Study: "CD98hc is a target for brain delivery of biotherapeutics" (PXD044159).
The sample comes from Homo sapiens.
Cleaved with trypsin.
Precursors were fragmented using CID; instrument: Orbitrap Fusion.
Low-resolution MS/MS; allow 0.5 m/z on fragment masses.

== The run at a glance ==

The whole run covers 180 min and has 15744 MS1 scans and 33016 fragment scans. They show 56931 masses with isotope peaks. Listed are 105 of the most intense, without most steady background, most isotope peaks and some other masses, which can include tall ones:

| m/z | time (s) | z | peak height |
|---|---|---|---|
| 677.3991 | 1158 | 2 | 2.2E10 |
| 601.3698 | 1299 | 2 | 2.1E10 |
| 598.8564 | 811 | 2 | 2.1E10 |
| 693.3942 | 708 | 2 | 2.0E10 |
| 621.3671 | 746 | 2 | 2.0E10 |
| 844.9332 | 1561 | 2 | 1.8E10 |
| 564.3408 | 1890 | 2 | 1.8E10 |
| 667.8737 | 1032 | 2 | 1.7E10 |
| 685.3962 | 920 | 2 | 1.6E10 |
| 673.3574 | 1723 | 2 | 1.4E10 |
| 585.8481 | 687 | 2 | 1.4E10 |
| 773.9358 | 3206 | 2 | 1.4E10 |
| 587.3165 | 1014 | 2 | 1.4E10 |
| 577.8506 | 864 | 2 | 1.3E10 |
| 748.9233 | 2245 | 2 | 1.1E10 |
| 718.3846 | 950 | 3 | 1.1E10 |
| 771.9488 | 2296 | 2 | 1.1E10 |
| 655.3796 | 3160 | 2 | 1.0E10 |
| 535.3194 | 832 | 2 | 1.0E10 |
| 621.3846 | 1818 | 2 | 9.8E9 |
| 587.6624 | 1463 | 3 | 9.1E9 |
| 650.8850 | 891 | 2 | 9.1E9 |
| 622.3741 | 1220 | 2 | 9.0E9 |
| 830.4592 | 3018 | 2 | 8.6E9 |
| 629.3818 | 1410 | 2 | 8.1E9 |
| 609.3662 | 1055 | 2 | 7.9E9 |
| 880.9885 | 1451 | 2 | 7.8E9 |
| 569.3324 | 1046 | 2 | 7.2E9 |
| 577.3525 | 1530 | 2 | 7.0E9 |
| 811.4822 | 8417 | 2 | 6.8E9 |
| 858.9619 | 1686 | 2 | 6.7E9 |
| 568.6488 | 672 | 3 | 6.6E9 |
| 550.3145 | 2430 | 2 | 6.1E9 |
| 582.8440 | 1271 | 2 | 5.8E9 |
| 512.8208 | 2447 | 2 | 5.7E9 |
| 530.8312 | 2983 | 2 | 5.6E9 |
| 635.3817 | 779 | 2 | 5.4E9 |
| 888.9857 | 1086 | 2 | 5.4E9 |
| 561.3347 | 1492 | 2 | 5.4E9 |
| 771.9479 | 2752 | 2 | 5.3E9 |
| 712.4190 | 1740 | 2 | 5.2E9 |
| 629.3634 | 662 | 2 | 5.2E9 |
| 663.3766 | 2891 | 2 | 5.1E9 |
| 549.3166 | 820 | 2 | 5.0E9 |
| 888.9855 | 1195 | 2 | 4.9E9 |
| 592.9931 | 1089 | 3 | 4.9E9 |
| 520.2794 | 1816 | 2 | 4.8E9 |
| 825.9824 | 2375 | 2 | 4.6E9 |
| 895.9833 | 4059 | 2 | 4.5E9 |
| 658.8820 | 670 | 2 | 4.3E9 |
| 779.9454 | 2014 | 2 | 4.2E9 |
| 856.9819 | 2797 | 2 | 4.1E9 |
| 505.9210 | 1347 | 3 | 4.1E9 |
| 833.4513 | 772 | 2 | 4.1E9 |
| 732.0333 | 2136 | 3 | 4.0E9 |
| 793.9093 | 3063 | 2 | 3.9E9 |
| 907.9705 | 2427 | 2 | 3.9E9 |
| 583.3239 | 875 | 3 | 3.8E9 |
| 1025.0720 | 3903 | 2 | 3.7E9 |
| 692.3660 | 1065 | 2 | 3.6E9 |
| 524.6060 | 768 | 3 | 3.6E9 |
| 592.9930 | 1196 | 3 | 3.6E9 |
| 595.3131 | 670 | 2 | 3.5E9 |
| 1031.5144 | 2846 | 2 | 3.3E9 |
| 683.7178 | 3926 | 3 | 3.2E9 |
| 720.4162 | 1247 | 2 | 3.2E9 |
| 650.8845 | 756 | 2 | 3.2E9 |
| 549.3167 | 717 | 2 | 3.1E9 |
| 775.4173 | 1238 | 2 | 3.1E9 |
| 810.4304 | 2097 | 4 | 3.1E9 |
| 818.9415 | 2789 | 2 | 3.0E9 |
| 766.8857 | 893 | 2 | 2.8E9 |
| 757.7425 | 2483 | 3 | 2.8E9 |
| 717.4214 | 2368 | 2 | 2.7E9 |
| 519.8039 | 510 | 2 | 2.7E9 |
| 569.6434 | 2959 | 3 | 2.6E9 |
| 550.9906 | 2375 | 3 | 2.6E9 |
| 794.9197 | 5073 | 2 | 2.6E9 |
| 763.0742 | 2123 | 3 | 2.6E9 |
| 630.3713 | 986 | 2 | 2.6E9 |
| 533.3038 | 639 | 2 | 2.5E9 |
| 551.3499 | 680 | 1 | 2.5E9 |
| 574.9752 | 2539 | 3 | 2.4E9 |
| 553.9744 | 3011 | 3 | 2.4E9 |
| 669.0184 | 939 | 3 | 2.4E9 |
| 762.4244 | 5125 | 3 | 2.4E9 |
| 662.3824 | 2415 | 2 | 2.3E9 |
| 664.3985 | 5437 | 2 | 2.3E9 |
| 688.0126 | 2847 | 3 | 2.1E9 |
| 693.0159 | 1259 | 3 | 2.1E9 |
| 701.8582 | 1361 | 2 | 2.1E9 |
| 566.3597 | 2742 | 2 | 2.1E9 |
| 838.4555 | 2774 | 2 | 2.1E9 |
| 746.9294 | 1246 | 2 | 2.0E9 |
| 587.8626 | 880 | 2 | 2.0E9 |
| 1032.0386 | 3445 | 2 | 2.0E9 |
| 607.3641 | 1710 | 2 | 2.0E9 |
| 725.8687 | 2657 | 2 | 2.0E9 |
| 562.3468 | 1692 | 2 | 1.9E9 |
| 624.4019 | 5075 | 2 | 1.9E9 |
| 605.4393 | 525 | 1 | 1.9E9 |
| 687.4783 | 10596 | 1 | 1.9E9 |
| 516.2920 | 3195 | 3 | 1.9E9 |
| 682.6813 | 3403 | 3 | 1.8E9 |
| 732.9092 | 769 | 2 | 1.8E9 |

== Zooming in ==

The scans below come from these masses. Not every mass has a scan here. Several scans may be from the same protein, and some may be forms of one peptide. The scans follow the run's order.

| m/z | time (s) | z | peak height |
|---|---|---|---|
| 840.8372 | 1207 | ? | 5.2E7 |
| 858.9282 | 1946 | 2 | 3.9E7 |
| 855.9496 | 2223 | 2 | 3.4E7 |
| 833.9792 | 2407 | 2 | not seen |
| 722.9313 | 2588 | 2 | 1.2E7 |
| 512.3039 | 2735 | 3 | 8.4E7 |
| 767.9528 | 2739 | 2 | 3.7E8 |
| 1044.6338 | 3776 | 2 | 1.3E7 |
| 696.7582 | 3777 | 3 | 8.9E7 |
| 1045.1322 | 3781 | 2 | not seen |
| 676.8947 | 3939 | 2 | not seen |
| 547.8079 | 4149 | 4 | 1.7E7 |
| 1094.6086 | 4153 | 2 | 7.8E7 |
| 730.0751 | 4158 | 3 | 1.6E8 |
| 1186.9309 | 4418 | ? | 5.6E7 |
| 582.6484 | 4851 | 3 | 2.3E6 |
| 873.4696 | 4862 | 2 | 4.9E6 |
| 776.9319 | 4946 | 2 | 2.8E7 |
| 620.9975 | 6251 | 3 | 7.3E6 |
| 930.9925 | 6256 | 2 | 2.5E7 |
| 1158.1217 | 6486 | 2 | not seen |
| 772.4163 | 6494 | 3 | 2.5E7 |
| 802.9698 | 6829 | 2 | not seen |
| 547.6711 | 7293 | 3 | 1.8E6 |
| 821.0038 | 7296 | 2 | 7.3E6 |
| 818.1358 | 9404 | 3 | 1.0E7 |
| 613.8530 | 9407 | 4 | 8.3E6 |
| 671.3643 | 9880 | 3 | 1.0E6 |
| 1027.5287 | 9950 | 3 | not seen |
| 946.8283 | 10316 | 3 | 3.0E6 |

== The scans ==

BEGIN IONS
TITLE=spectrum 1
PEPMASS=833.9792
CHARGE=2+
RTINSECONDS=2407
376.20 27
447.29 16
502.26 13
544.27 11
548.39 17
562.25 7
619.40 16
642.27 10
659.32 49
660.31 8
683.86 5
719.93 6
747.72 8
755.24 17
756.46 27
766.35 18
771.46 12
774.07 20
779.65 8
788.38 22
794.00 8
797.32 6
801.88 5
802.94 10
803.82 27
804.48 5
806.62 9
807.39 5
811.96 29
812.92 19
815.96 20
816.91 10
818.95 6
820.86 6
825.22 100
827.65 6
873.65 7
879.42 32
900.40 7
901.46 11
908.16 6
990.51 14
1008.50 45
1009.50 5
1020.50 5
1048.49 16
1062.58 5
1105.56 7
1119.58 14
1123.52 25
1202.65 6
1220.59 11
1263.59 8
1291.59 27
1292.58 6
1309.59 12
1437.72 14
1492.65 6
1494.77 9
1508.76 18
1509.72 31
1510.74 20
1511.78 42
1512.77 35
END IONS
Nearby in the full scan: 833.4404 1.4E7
Leading candidate: [+229.1629]-ASRDEIFATAK[+229.1629]
How sure: 99%
Protein: Myosin-11 (MYH11, P35749)
What each peak is:
376.20 → y1
447.29 → y2
544.27 → b3
548.39 → y3
562.25 → y8(2+)
619.40 → y4
642.27 → b4-NH3
659.32 → b4
660.31 → b4 13C
683.86 → y10(2+)
766.35 → y5
788.38 → b5
825.22 → precursor-H2O(2+)
879.42 → y6
901.46 → b6
990.51 → y7-H2O
1008.50 → y7
1009.50 → y7 13C
1020.50 → a7
1048.49 → b7
1105.56 → y8-H2O
1119.58 → b8
1123.52 → y8
1202.65 → b9-H2O
1220.59 → b9
1263.59 → a10
1291.59 → b10
1292.58 → b10 13C

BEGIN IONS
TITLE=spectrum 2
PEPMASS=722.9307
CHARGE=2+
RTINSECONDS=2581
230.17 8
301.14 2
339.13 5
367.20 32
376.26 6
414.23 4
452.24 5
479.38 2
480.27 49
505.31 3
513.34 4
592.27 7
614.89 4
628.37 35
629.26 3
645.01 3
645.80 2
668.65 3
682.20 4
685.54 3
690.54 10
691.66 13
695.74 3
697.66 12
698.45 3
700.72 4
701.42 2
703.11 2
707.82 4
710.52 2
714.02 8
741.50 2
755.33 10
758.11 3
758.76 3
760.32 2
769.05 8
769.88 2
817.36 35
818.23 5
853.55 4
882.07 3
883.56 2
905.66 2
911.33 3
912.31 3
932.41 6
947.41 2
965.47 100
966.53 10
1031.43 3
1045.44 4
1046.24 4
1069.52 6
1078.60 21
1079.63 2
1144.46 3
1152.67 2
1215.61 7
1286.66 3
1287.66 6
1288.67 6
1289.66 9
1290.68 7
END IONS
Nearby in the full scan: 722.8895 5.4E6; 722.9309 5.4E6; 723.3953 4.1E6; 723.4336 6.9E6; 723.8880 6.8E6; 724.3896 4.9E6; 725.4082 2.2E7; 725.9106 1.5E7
Leading candidate: [+229.1629]-HLPIYSEK[+229.1629]
How sure: 99%
Protein: Myosin-11 (MYH11, P35749)
What each peak is:
339.13 → a1
367.20 → b1
376.26 → y1
452.24 → a2
480.27 → b2
505.31 → y2
592.27 → y3
690.54 → b4
714.02 → precursor-H2O(2+)
755.33 → y4
853.55 → b5
947.41 → y6-H2O
965.47 → y6
966.53 → y6 13C
1069.52 → b7
1078.60 → y7
1079.63 → y7 13C

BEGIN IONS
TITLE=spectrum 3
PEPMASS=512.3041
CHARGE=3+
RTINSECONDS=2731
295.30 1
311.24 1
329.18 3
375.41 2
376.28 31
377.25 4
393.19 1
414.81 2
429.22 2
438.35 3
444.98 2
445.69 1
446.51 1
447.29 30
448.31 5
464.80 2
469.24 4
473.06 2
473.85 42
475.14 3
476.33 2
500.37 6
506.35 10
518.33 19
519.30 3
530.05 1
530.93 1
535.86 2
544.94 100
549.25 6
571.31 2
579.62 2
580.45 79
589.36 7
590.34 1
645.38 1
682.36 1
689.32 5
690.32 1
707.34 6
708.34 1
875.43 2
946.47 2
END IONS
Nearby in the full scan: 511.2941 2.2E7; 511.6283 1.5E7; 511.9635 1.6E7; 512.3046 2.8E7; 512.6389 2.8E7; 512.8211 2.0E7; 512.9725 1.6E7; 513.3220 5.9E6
Leading candidate: [+229.1629]-YGVGTPAAAAAK[+229.1629]
How sure: 99%
Protein: Isoform 1 of Elastin (ELN, P15502-1) (or a close relative)
What each peak is:
376.28 → y1
377.25 → y1 13C
414.81 → y7(2+)
438.35 → b7(2+)
447.29 → y2
448.31 → y2 13C
473.85 → b8(2+)
506.35 → precursor-H2O(3+)
518.33 → y3
519.30 → y3 13C
535.86 → b10-H2O(2+)
544.94 → b10(2+)
549.25 → b3
580.45 → b11(2+)
589.36 → y4
590.34 → y4 13C
689.32 → b5-H2O
690.32 → b5-H2O 13C
707.34 → b5
708.34 → b5 13C
875.43 → b7
946.47 → b8

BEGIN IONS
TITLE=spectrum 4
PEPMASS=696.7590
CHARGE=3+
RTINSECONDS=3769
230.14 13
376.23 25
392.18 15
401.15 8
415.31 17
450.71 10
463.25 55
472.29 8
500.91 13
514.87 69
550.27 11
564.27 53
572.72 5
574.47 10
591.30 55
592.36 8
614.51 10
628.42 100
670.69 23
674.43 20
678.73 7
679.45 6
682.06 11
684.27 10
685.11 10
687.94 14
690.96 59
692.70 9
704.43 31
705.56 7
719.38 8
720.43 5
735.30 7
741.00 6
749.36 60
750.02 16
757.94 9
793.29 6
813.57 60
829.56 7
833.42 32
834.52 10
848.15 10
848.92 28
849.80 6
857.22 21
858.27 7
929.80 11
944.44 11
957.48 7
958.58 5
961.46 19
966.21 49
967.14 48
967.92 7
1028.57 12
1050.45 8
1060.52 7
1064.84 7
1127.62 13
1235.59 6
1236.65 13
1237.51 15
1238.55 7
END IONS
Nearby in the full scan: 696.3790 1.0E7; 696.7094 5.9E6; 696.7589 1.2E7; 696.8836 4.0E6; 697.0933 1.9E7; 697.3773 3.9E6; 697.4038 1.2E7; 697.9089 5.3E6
Leading candidate: [+229.1629]-K[+229.1629]LEAQVQELQSK[+229.1629]
How sure: 99%
Protein: Myosin-11 (MYH11, P35749)
What each peak is:
376.23 → y1
415.31 → b3(2+)
450.71 → b4(2+)
463.25 → y2
472.29 → y6-H2O(2+)
514.87 → b5(2+)
564.27 → b6(2+)
591.30 → y3
592.36 → y3 13C
628.42 → b7(2+)
690.96 → precursor-H2O(3+)
692.70 → b8(2+)
704.43 → y4
705.56 → y4 13C
749.36 → b9(2+)
813.57 → b10(2+)
829.56 → b3
833.42 → y5
834.52 → y5 13C
848.15 → b11-H2O(2+)
857.22 → b11(2+)
944.44 → y6-NH3
961.46 → y6
1028.57 → b5
1060.52 → y7
1127.62 → b6

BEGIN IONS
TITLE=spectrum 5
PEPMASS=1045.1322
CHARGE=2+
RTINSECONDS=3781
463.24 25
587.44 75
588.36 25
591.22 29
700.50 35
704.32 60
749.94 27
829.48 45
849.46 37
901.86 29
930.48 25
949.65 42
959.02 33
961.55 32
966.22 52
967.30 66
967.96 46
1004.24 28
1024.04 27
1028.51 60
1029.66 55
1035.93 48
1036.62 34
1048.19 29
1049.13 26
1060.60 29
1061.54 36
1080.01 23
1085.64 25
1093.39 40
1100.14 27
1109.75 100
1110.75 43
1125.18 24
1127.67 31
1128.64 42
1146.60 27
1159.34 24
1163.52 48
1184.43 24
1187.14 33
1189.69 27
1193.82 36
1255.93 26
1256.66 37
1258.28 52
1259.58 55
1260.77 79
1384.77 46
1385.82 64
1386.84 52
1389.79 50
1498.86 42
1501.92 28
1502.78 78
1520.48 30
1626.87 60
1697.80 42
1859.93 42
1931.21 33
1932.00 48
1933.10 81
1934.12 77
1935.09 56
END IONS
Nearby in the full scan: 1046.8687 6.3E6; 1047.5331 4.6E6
Against scan 4, the neutral mass is about 0.99 Da heavier. Shared peaks include that scan's b3, y2, y3, y4, y6 and y7.
Leading candidate: [+229.1629]-K[+229.1629]LEAQ[+0.9840]VQELQSK[+229.1629]
How sure: 95%
Protein: Myosin-11 (MYH11, P35749)
What each peak is:
463.24 → y2
587.44 → b1
588.36 → b1 13C
591.22 → y3
700.50 → b2
704.32 → y4
749.94 → b9(2+)
829.48 → b3
961.55 → y6
1035.93 → precursor-H2O(2+)
1060.60 → y7
1128.64 → b6
1189.69 → y8
1256.66 → b7
1260.77 → y9
1385.82 → b8
1386.84 → b8 13C
1389.79 → y10
1498.86 → b9
1502.78 → y11
1626.87 → b10

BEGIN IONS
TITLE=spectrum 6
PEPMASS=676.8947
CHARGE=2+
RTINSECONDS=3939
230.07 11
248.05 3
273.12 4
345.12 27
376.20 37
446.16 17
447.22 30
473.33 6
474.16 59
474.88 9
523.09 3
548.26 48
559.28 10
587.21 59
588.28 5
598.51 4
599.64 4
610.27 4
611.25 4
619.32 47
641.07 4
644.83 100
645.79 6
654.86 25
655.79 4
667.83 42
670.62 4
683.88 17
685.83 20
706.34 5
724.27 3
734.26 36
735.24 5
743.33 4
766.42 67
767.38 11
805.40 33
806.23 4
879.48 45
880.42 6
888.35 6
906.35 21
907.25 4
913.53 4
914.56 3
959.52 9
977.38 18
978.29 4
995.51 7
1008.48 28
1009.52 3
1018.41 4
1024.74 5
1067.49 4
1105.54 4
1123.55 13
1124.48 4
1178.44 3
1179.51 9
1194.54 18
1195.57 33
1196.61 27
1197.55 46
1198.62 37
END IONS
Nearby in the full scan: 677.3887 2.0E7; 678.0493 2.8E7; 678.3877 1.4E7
Relative to scan 1, this peptide measures about 314.17 Da lighter. Recurring here: that scan's y1, y2, y3, y4, y5, y6 and y7. Shifted by that mass: that scan's b4 to 345.12 (b1 here), b5 to 474.16 (b2 here), b6 to 587.21 (b3 here), b7 to 734.26 (b4 here), b8 to 805.40 (b5 here).
Leading candidate: [+229.1629]-DEIFATAK[+229.1629]
How sure: 99%
Protein: Myosin-11 (MYH11, P35749)
What each peak is:
345.12 → b1
376.20 → y1
446.16 → a2
447.22 → y2
474.16 → b2
548.26 → y3
559.28 → a3
587.21 → b3
588.28 → b3 13C
619.32 → y4
667.83 → precursor-H2O(2+)
706.34 → a4
734.26 → b4
735.24 → b4 13C
766.42 → y5
767.38 → y5 13C
805.40 → b5
806.23 → b5 13C
879.48 → y6
880.42 → y6 13C
888.35 → b6-H2O
906.35 → b6
907.25 → b6 13C
959.52 → b7-H2O
977.38 → b7
978.29 → b7 13C
1008.48 → y7
1009.52 → y7 13C

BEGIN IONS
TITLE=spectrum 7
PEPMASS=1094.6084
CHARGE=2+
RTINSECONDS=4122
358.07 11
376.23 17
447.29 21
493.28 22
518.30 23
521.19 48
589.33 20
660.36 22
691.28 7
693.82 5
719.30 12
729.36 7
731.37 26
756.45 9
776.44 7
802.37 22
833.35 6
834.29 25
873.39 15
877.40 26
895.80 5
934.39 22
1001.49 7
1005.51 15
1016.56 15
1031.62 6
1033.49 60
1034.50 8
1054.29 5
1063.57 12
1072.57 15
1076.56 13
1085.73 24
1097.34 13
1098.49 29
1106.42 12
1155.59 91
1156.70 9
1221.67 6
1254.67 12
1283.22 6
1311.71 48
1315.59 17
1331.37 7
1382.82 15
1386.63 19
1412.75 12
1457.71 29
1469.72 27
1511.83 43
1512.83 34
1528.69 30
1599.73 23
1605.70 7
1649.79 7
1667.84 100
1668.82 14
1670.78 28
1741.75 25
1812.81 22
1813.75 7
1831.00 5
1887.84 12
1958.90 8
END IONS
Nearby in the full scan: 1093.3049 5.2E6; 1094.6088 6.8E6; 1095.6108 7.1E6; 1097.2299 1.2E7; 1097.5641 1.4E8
Leading candidate: [+229.1629]-AGYPTGTGVGPQAAAAAAAK[+229.1629]
How sure: 99%
Protein: Isoform 1 of Elastin (ELN, P15502-1) (or a close relative)
What each peak is:
358.07 → b2
376.23 → y1
447.29 → y2
493.28 → a3
518.30 → y3
521.19 → b3
589.33 → y4
660.36 → y5
691.28 → a5
719.30 → b5
731.37 → y6
776.44 → b6
802.37 → y7
834.29 → y17(2+)
873.39 → y8
877.40 → b7
934.39 → b8
1001.49 → y9
1005.51 → a9
1033.49 → b9
1034.50 → b9 13C
1072.57 → b10-H2O
1085.73 → precursor-H2O(2+)
1098.49 → y10
1155.59 → y11
1156.70 → y11 13C
1254.67 → y12
1311.71 → y13
1315.59 → b12
1386.63 → b13
1412.75 → y14
1457.71 → b14
1469.72 → y15
1528.69 → b15
1599.73 → b16
1649.79 → y17-H2O
1667.84 → y17
1668.82 → y17 13C
1670.78 → b17
1741.75 → b18
1812.81 → b19
1813.75 → b19 13C
1831.00 → y18
1887.84 → y19

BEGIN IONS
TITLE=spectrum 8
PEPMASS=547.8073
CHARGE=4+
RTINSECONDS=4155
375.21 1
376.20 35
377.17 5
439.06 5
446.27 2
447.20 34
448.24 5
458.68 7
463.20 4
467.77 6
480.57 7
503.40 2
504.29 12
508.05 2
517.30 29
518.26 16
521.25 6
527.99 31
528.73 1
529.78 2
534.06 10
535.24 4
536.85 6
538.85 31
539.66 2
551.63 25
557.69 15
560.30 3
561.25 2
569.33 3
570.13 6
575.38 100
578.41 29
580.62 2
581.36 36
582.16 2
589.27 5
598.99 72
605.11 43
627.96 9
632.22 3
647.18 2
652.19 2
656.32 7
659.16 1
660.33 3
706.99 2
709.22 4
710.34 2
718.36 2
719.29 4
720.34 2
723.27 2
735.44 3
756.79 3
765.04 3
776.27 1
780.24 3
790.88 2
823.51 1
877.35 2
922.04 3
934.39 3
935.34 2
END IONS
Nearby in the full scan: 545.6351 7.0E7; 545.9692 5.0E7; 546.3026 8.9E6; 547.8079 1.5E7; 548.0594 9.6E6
The same neutral mass as scan 7, at another charge. The peaks in common include that scan's b3, b5, b8, y1, y2, y3, y4 and y5.
Leading candidate: [+229.1629]-AGYPTGTGVGPQAAAAAAAK[+229.1629]
How sure: 99%
Protein: Isoform 1 of Elastin (ELN, P15502-1) (or a close relative)
What each peak is:
376.20 → y1
377.17 → y1 13C
447.20 → y2
448.24 → y2 13C
517.30 → b9(2+)
518.26 → y3
521.25 → b3
578.41 → y11(2+)
589.27 → y4
627.96 → y12(2+)
656.32 → y13(2+)
660.33 → y5
706.99 → y14(2+)
719.29 → b5
720.34 → b5 13C
735.44 → y15(2+)
934.39 → b8
935.34 → b8 13C

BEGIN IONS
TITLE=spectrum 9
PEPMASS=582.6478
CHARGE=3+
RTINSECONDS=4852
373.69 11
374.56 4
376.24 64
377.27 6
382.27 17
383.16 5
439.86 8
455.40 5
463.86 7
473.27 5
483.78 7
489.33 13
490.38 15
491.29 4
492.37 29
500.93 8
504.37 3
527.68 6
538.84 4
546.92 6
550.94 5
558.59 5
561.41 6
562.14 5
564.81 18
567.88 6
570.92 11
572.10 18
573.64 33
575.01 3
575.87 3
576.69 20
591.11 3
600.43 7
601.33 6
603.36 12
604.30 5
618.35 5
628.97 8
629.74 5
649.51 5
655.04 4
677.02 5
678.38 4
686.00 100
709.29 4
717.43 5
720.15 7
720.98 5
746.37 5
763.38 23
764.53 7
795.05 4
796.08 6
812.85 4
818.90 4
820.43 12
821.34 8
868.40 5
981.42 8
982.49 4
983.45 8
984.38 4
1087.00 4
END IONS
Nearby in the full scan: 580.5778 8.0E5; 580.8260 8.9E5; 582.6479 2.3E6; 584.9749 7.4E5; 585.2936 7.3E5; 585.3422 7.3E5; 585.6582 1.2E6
Leading candidate: [+229.1629]-GEALYGYC[+57.0215]NLK[+229.1629]
How sure: 99%
Protein: Zinc finger CCCH-type antiviral protein 1-like (ZC3HAV1L, Q96H79)
What each peak is:
376.24 → y1
377.27 → y1 13C
382.27 → b5(2+) or y4(2+)
463.86 → y5(2+)
489.33 → y2
492.37 → y6(2+) or b7(2+)
572.10 → b8(2+)
573.64 → y7(2+)
576.69 → precursor-H2O(3+)
600.43 → b4
603.36 → y3
604.30 → y3 13C
686.00 → b10(2+)
763.38 → y4 or b5
820.43 → b6
821.34 → b6 13C

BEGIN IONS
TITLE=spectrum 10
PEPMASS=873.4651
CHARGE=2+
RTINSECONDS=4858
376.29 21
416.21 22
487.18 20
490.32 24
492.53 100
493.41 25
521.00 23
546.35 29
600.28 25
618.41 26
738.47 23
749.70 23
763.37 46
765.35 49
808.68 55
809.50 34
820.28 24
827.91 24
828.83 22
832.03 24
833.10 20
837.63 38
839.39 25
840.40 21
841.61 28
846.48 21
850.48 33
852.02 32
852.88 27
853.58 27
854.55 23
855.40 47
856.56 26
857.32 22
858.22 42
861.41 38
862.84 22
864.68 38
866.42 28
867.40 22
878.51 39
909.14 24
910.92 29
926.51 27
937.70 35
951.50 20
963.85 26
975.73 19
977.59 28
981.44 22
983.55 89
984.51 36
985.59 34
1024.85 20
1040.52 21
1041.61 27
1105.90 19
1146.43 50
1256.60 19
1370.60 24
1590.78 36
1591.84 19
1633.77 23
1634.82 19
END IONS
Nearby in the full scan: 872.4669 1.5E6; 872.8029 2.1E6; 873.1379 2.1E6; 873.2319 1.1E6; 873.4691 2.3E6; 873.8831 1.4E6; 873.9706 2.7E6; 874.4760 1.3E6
Leading candidate: [+229.1629]-GEALYGYC[+57.0215]NLK[+229.1629]
How sure: 98%
Protein: Zinc finger CCCH-type antiviral protein 1-like (ZC3HAV1L, Q96H79)
What each peak is:
376.29 → y1
416.21 → b2
487.18 → b3
492.53 → y6(2+)
600.28 → b4
763.37 → y4 or b5
864.68 → precursor-H2O(2+)
926.51 → y5
983.55 → y6
984.51 → y6 13C
1146.43 → y7
1370.60 → b10

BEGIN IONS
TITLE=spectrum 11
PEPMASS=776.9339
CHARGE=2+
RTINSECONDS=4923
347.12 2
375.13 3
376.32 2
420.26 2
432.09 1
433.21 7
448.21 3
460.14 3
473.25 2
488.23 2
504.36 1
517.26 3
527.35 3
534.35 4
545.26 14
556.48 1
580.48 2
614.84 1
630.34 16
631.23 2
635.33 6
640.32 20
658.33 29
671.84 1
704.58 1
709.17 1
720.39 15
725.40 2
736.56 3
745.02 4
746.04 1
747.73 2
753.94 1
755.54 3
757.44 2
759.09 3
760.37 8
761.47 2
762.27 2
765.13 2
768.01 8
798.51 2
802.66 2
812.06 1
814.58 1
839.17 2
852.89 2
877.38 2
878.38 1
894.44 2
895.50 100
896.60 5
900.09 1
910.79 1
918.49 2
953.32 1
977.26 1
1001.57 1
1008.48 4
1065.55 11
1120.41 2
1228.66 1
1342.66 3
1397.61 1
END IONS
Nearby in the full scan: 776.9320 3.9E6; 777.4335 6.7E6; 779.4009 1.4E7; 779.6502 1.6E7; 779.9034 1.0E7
Leading candidate: LPGGYGLPYTTGK[+229.1629]
How sure: 99%
Protein: Isoform 1 of Elastin (ELN, P15502-1) (or a close relative)
What each peak is:
433.21 → y2
448.21 → y6(2+)
460.14 → a5
488.23 → b5
527.35 → b6-H2O
534.35 → y3
545.26 → b6
630.34 → a7
635.33 → y4
640.32 → b7-H2O
658.33 → b7
720.39 → y12(2+)
755.54 → b8
768.01 → precursor-H2O(2+)
798.51 → y5
895.50 → y6
896.60 → y6 13C
918.49 → b9
1008.48 → y7
1065.55 → y8
1342.66 → y11

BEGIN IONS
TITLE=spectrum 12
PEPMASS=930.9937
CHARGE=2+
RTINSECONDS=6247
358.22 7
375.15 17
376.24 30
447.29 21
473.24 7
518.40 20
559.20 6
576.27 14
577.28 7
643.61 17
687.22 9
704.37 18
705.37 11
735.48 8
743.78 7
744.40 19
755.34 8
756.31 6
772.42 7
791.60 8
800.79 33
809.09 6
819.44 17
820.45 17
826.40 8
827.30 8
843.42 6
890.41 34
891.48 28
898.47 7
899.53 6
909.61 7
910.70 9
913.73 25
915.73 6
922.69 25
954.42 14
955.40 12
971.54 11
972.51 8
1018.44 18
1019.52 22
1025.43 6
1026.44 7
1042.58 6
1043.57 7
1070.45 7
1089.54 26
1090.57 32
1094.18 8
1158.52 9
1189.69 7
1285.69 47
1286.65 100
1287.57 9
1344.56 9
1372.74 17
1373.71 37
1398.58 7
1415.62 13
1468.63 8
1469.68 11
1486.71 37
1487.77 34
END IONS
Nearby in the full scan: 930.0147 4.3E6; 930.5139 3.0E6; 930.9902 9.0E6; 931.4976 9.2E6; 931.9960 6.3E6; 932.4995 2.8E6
Leading candidate: NFINSPVAQADWAAK[+229.1629]
How sure: 99%
Protein: Myosin-11 (MYH11, P35749)
What each peak is:
375.15 → b3
376.24 → y1
447.29 → y2
518.40 → y3
559.20 → b5-NH3
576.27 → b5
643.61 → y10(2+)
704.37 → y4
743.78 → y12(2+)
755.34 → b7-NH3
772.42 → b7
800.79 → y13(2+)
819.44 → y5
826.40 → b8-NH3
843.42 → b8
890.41 → y6
954.42 → b9-NH3
971.54 → b9
972.51 → b9 13C
1018.44 → y7
1025.43 → b10-NH3
1042.58 → b10
1089.54 → y8
1285.69 → y10
1372.74 → y11
1468.63 → b14-NH3
1469.68 → y12-NH3
1486.71 → y12
1487.77 → y12 13C

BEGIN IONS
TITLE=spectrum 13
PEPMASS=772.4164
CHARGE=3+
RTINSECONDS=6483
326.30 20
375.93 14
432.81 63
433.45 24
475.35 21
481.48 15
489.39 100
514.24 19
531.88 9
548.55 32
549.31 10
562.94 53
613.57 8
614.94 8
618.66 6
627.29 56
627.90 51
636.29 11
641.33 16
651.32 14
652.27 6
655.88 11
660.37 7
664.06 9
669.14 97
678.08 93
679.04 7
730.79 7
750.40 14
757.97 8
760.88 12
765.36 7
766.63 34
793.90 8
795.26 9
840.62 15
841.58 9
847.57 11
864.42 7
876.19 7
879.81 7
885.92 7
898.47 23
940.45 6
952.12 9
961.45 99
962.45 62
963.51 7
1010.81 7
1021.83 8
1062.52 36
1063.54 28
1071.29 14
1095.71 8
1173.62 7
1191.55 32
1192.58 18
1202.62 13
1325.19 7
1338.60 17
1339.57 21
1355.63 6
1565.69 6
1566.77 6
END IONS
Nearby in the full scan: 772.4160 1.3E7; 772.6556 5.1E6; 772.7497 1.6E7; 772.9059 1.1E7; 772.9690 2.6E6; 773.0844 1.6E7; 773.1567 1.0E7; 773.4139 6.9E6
Leading candidate: [+229.1629]-NAVHVNLFETPVEAQYVR
How sure: 99%
Protein: Lactadherin (MFGE8, Q08431)
What each peak is:
326.30 → b4(2+)
375.93 → b5(2+)
432.81 → b6(2+) or y7(2+)
481.48 → y8(2+)
489.39 → b7(2+)
514.24 → b3
531.88 → y9(2+)
562.94 → b8(2+)
627.29 → b9(2+)
636.29 → y5
651.32 → b4
652.27 → b4 13C
678.08 → b10(2+)
750.40 → b5
765.36 → y6
766.63 → precursor-H2O(3+)
840.62 → b13(2+)
876.19 → b14(2+)
940.45 → b15(2+)
961.45 → y8
962.45 → y8 13C
1021.83 → b16(2+)
1062.52 → y9
1063.54 → y9 13C
1071.29 → b17(2+)
1173.62 → y10-H2O
1191.55 → y10
1192.58 → y10 13C
1338.60 → y11
1565.69 → y13
1566.77 → y13 13C

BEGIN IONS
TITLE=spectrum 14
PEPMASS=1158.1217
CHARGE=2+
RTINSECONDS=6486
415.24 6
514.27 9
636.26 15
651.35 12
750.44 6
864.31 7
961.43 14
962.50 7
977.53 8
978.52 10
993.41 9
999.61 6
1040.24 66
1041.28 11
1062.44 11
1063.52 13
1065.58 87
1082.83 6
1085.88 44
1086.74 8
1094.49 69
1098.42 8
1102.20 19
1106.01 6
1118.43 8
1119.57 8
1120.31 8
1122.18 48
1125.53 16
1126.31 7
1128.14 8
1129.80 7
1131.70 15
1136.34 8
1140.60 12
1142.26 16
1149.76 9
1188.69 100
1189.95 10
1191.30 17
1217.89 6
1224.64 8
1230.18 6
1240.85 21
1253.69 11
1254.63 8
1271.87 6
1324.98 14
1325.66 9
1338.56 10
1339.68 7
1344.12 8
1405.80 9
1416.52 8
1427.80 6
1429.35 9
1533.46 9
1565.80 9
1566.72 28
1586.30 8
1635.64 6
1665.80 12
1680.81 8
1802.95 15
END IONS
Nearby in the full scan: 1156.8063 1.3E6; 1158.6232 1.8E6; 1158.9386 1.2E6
The same neutral mass as scan 13, at another charge and at about the same time. The peaks in common include that scan's b3, b4, b5, y5, y8, y9, y11 and y13.
Leading candidate: [+229.1629]-NAVHVNLFETPVEAQYVR
How sure: 90%
Protein: Lactadherin (MFGE8, Q08431)
What each peak is:
415.24 → b2
514.27 → b3
636.26 → y5
651.35 → b4
750.44 → b5
961.43 → y8
962.50 → y8 13C
977.53 → b7
1062.44 → y9
1253.69 → b9
1254.63 → b9 13C
1338.56 → y11
1339.68 → y11 13C
1565.80 → y13

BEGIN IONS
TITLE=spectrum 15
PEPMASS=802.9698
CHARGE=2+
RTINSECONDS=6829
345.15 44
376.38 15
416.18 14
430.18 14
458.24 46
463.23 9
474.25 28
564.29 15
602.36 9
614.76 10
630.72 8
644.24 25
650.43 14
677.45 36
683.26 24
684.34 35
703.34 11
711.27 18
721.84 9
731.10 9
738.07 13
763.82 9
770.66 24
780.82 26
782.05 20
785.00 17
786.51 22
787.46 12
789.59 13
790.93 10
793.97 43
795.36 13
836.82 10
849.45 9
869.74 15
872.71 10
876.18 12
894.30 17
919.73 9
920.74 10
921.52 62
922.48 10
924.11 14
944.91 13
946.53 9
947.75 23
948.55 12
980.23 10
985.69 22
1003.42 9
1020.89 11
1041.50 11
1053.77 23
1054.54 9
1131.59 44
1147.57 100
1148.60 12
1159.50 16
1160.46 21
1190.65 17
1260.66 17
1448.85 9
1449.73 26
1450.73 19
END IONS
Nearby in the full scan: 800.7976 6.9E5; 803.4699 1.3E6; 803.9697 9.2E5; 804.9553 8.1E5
Leading candidate: [+229.1629]-DLPEPIFTSK[+229.1629]
How sure: 99%
Protein: StAR-related lipid transfer protein 8 (STARD8, Q92502)
What each peak is:
345.15 → b1
430.18 → a2
458.24 → b2
463.23 → y2
564.29 → y3
684.34 → b4
711.27 → y4
793.97 → precursor-H2O(2+)
921.52 → y6
922.48 → y6 13C
1041.50 → b7
1147.57 → y8
1148.60 → y8 13C
1260.66 → y9

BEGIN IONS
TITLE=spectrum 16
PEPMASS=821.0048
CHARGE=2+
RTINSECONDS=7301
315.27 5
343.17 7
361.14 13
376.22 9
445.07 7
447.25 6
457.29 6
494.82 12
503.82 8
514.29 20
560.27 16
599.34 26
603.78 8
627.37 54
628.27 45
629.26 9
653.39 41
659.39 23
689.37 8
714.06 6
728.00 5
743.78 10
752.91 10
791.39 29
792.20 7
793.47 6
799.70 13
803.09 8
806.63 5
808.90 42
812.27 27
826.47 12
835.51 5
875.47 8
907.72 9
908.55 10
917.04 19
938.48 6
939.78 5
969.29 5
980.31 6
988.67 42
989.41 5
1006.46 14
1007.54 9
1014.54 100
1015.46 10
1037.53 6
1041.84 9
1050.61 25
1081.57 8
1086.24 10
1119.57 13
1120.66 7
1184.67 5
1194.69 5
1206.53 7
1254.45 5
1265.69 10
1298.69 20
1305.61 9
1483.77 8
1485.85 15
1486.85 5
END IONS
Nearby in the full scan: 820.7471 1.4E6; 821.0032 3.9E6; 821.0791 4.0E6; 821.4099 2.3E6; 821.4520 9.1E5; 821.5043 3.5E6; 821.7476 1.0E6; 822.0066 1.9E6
Leading candidate: [+229.1629]-INGIPVEELAK[+229.1629]
How sure: 99%
Protein: Neural cell adhesion molecule L1 (L1CAM, P32004)
What each peak is:
315.27 → a1
343.17 → b1
376.22 → y1
447.25 → y2
457.29 → b2
514.29 → b3
560.27 → y3
599.34 → a4
627.37 → b4
689.37 → y4
812.27 → precursor-H2O(2+)
1014.54 → y7
1015.46 → y7 13C
1081.57 → b8
1184.67 → y9
1194.69 → b9
1265.69 → b10
1298.69 → y10

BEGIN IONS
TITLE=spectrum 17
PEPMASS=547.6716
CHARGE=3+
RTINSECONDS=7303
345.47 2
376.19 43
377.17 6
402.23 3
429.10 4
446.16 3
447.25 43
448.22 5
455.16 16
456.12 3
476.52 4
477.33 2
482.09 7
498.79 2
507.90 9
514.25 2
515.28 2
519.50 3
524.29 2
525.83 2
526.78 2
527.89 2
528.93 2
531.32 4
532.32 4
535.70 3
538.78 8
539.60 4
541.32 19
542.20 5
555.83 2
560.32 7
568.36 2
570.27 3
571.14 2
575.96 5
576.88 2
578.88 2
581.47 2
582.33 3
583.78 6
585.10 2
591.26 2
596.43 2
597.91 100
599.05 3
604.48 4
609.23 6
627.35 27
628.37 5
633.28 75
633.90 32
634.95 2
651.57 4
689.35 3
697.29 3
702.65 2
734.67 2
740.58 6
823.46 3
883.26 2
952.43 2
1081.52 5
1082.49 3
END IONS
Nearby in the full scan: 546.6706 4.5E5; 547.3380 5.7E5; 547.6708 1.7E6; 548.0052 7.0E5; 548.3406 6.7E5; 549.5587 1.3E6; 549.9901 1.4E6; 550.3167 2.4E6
The same neutral mass as scan 16, at another charge and at about the same time. The peaks in common include that scan's b4, b8, y1, y2, y3 and y4.
Leading candidate: [+229.1629]-INGIPVEELAK[+229.1629]
How sure: 99%
Protein: Neural cell adhesion molecule L1 (L1CAM, P32004)
What each peak is:
376.19 → y1
377.17 → y1 13C
447.25 → y2
448.22 → y2 13C
507.90 → y7(2+)
541.32 → b8(2+)
560.32 → y3
597.91 → b9(2+)
627.35 → b4
628.37 → b4 13C
633.28 → b10(2+)
689.35 → y4
823.46 → b6
952.43 → b7
1081.52 → b8
1082.49 → b8 13C

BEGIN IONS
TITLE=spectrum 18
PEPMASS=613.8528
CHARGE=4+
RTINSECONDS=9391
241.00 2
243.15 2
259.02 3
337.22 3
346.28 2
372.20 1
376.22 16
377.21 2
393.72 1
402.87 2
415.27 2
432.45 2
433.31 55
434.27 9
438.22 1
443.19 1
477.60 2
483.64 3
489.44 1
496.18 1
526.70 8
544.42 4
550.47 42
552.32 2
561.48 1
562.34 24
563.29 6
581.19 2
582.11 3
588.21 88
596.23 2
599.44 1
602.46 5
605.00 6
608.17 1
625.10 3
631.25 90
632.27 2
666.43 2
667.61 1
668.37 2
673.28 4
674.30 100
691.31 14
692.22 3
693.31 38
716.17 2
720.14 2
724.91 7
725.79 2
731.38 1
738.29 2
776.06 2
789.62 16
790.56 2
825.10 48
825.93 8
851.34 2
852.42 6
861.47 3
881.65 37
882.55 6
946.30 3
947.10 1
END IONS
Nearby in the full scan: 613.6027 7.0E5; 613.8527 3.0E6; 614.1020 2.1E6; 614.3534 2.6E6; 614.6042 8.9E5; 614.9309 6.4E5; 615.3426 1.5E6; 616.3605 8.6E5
Leading candidate: [+229.1629]-K[+229.1629]LQDFASTVEALEEGK[+229.1629]
How sure: 99%
Protein: Myosin-11 (MYH11, P35749)
What each peak is:
346.28 → y4(2+)
376.22 → y1
377.21 → y1 13C
402.87 → y5(2+)
433.31 → y2
434.27 → y2 13C
552.32 → y8(2+)
562.34 → y3
563.29 → y3 13C
691.31 → y4
692.22 → y4 13C
724.91 → b9(2+)
789.62 → b10(2+)
825.10 → b11(2+)
881.65 → b12(2+)
946.30 → b13(2+)

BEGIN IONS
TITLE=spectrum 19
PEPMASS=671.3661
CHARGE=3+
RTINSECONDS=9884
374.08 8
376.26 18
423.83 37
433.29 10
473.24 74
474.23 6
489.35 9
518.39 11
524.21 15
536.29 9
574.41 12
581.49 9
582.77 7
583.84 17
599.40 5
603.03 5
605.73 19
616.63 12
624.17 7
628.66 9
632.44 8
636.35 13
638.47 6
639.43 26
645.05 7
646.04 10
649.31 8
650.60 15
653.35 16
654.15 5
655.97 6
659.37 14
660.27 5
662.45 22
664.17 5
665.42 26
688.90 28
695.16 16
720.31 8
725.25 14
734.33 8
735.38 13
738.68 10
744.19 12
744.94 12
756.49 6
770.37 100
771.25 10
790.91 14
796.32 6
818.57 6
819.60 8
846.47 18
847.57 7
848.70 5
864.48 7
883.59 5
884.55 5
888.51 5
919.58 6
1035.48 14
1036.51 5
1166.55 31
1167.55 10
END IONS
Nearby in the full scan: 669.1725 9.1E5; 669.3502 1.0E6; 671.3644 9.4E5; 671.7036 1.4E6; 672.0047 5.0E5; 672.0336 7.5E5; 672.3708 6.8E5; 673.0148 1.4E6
Leading candidate: [+229.1629]-TLDDDVFMPLYPK[+229.1629]
How sure: 99%
Protein: PAX3- and PAX7-binding protein 1 (PAXBP1, Q9Y5B6)
What each peak is:
376.26 → y1
423.83 → y5(2+)
473.24 → y2
474.23 → y2 13C
489.35 → y6(2+)
518.39 → b7(2+)
583.84 → b8(2+)
632.44 → b9(2+)
636.35 → y3
665.42 → precursor-H2O(3+)
688.90 → b10(2+)
770.37 → b11(2+)
846.47 → y5
847.57 → y5 13C
888.51 → b6
1035.48 → b7
1036.51 → b7 13C
1166.55 → b8
1167.55 → b8 13C

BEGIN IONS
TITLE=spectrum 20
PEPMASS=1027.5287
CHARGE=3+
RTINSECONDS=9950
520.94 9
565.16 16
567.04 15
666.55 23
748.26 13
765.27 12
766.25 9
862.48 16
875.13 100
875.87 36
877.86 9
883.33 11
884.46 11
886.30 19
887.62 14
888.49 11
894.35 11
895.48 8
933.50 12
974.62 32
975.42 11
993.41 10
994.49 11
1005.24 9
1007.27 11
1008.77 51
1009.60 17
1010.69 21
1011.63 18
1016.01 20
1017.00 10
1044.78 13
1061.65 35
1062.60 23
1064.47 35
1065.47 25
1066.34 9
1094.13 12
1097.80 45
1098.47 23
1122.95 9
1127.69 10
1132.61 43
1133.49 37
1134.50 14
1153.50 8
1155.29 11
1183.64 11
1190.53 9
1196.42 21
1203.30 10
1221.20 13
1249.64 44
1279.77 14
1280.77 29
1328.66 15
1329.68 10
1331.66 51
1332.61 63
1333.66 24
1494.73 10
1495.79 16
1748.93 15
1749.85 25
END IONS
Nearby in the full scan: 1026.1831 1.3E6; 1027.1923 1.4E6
Leading candidate: [+229.1629]-VSGELFAQAPVEQ[+0.9840]YPGIAVETVTDSSR
How sure: 40%
Other possibilities: [+229.1629]-VSGELFAQ[+0.9840]APVEQYPGIAVETVTDSSR - 25%; [+229.1629]-VSGELFAQAPVEQYPGIAVETVTDSSR isolated at M+1 - 20%; other - 15%
Protein: Adaptin ear-binding coat-associated protein 1 (NECAP1, Q8NC96)
What each peak is for the first candidate:
565.16 → y5
666.55 → y13(2+)
748.26 → y14(2+) or y7-NH3
765.27 → y7
862.48 → b6
875.13 → b14(2+)
894.35 → y8
933.50 → b7
974.62 → y18(2+)
993.41 → y9
1008.77 → b17(2+)
1010.69 → y19(2+)
1044.78 → b18(2+)
1061.65 → b8
1062.60 → b8 13C
1064.47 → y10
1065.47 → y10 13C
1094.13 → b19(2+)
1132.61 → b9
1133.49 → b9 13C
1183.64 → y22(2+)
1249.64 → b22-H2O(2+)
1328.66 → b11
1329.68 → b11 13C
1331.66 → y13
1494.73 → y14
1749.85 → b14

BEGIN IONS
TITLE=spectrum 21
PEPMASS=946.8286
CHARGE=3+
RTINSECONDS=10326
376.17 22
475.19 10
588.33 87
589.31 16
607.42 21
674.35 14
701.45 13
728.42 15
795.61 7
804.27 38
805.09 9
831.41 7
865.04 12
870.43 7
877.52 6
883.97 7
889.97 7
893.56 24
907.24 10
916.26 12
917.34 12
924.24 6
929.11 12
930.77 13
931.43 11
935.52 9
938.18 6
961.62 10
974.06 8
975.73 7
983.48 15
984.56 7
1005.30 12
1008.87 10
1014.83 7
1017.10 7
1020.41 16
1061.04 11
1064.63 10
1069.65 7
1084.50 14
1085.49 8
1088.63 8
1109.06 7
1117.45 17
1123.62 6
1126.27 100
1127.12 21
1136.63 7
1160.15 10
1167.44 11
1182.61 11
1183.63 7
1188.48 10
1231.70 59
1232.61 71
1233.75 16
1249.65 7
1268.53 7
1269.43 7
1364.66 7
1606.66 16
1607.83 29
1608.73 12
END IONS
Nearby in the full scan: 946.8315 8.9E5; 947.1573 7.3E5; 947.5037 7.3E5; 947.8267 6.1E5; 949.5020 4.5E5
Leading candidate: [+229.1629]-GQDGSPVITFPDYPAFSEIPDK[+229.1629]
How sure: 99%
Protein: Guanine nucleotide exchange factor DBS (MCF2L, O15068)
What each peak is:
376.17 → y1
588.33 → y3
589.31 → y3 13C
674.35 → b5
701.45 → y4
804.27 → y12(2+) or b13(2+)
870.43 → b7
917.34 → y6
961.62 → b16(2+)
983.48 → b8
984.56 → b8 13C
1005.30 → b17(2+)
1064.63 → y7
1069.65 → b18(2+)
1084.50 → b9
1085.49 → b9 13C
1126.27 → b19(2+)
1231.70 → b10
1232.61 → y9
1233.75 → y9 13C
1606.66 → b13
1607.83 → y12
1608.73 → y12 13C

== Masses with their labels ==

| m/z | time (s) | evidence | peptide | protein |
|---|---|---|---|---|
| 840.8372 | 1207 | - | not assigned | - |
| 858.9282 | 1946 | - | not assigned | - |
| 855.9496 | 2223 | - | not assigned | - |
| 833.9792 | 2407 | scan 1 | [+229.1629]-ASRDEIFATAK[+229.1629] | MYH11 |
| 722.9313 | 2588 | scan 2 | [+229.1629]-HLPIYSEK[+229.1629] | MYH11 |
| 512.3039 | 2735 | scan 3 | [+229.1629]-YGVGTPAAAAAK[+229.1629] | ELN (or a close relative) |
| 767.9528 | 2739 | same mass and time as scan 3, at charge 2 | [+229.1629]-YGVGTPAAAAAK[+229.1629] | ELN (or a close relative) |
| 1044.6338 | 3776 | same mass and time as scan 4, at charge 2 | [+229.1629]-K[+229.1629]LEAQVQELQSK[+229.1629] | MYH11 |
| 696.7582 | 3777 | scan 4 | [+229.1629]-K[+229.1629]LEAQVQELQSK[+229.1629] | MYH11 |
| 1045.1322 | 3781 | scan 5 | [+229.1629]-K[+229.1629]LEAQ[+0.9840]VQELQSK[+229.1629] | MYH11 |
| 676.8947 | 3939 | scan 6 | [+229.1629]-DEIFATAK[+229.1629] | MYH11 |
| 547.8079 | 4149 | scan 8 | [+229.1629]-AGYPTGTGVGPQAAAAAAAK[+229.1629] | ELN (or a close relative) |
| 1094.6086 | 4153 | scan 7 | [+229.1629]-AGYPTGTGVGPQAAAAAAAK[+229.1629] | ELN (or a close relative) |
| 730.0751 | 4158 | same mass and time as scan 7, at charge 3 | [+229.1629]-AGYPTGTGVGPQAAAAAAAK[+229.1629] | ELN (or a close relative) |
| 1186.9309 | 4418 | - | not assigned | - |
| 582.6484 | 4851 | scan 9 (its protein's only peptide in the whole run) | [+229.1629]-GEALYGYC[+57.0215]NLK[+229.1629] | ZC3HAV1L (rests on one peptide) |
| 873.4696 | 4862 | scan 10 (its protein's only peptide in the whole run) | [+229.1629]-GEALYGYC[+57.0215]NLK[+229.1629] | ZC3HAV1L (rests on one peptide) |
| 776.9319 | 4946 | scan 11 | LPGGYGLPYTTGK[+229.1629] | ELN (or a close relative) |
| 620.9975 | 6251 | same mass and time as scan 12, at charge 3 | NFINSPVAQADWAAK[+229.1629] | MYH11 |
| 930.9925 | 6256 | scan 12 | NFINSPVAQADWAAK[+229.1629] | MYH11 |
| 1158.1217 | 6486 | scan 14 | [+229.1629]-NAVHVNLFETPVEAQYVR | MFGE8 |
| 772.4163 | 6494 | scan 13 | [+229.1629]-NAVHVNLFETPVEAQYVR | MFGE8 |
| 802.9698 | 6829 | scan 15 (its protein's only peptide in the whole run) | [+229.1629]-DLPEPIFTSK[+229.1629] | STARD8 (rests on one peptide) |
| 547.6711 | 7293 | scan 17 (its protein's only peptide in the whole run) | [+229.1629]-INGIPVEELAK[+229.1629] | L1CAM (rests on one peptide) |
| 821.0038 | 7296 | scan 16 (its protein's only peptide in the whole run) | [+229.1629]-INGIPVEELAK[+229.1629] | L1CAM (rests on one peptide) |
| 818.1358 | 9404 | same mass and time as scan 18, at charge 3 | [+229.1629]-K[+229.1629]LQDFASTVEALEEGK[+229.1629] | MYH11 |
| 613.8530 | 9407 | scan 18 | [+229.1629]-K[+229.1629]LQDFASTVEALEEGK[+229.1629] | MYH11 |
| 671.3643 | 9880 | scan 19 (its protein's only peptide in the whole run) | [+229.1629]-TLDDDVFMPLYPK[+229.1629] | PAXBP1 (rests on one peptide) |
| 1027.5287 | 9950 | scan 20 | [+229.1629]-VSGELFAQAPVEQ[+0.9840]YPGIAVETVTDSSR (modification uncertain) | NECAP1 |
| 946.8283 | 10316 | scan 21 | [+229.1629]-GQDGSPVITFPDYPAFSEIPDK[+229.1629] | MCF2L |

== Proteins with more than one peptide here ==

- Scans 1, 2, 4, 5, 6, 12 and 18: 6 peptides of Myosin-11 (MYH11, P35749). These scans cover residues 19-33, 130-137, 1256-1267, 1379-1394 and 1666-1676 of its 1972 residues.
- Scans 3, 7, 8 and 11: 3 peptides of Isoform 1 of Elastin (ELN, P15502-1). These scans cover residues 213-225, 242-261 and 452-463 of its 730 residues. Each could also come from a close relative.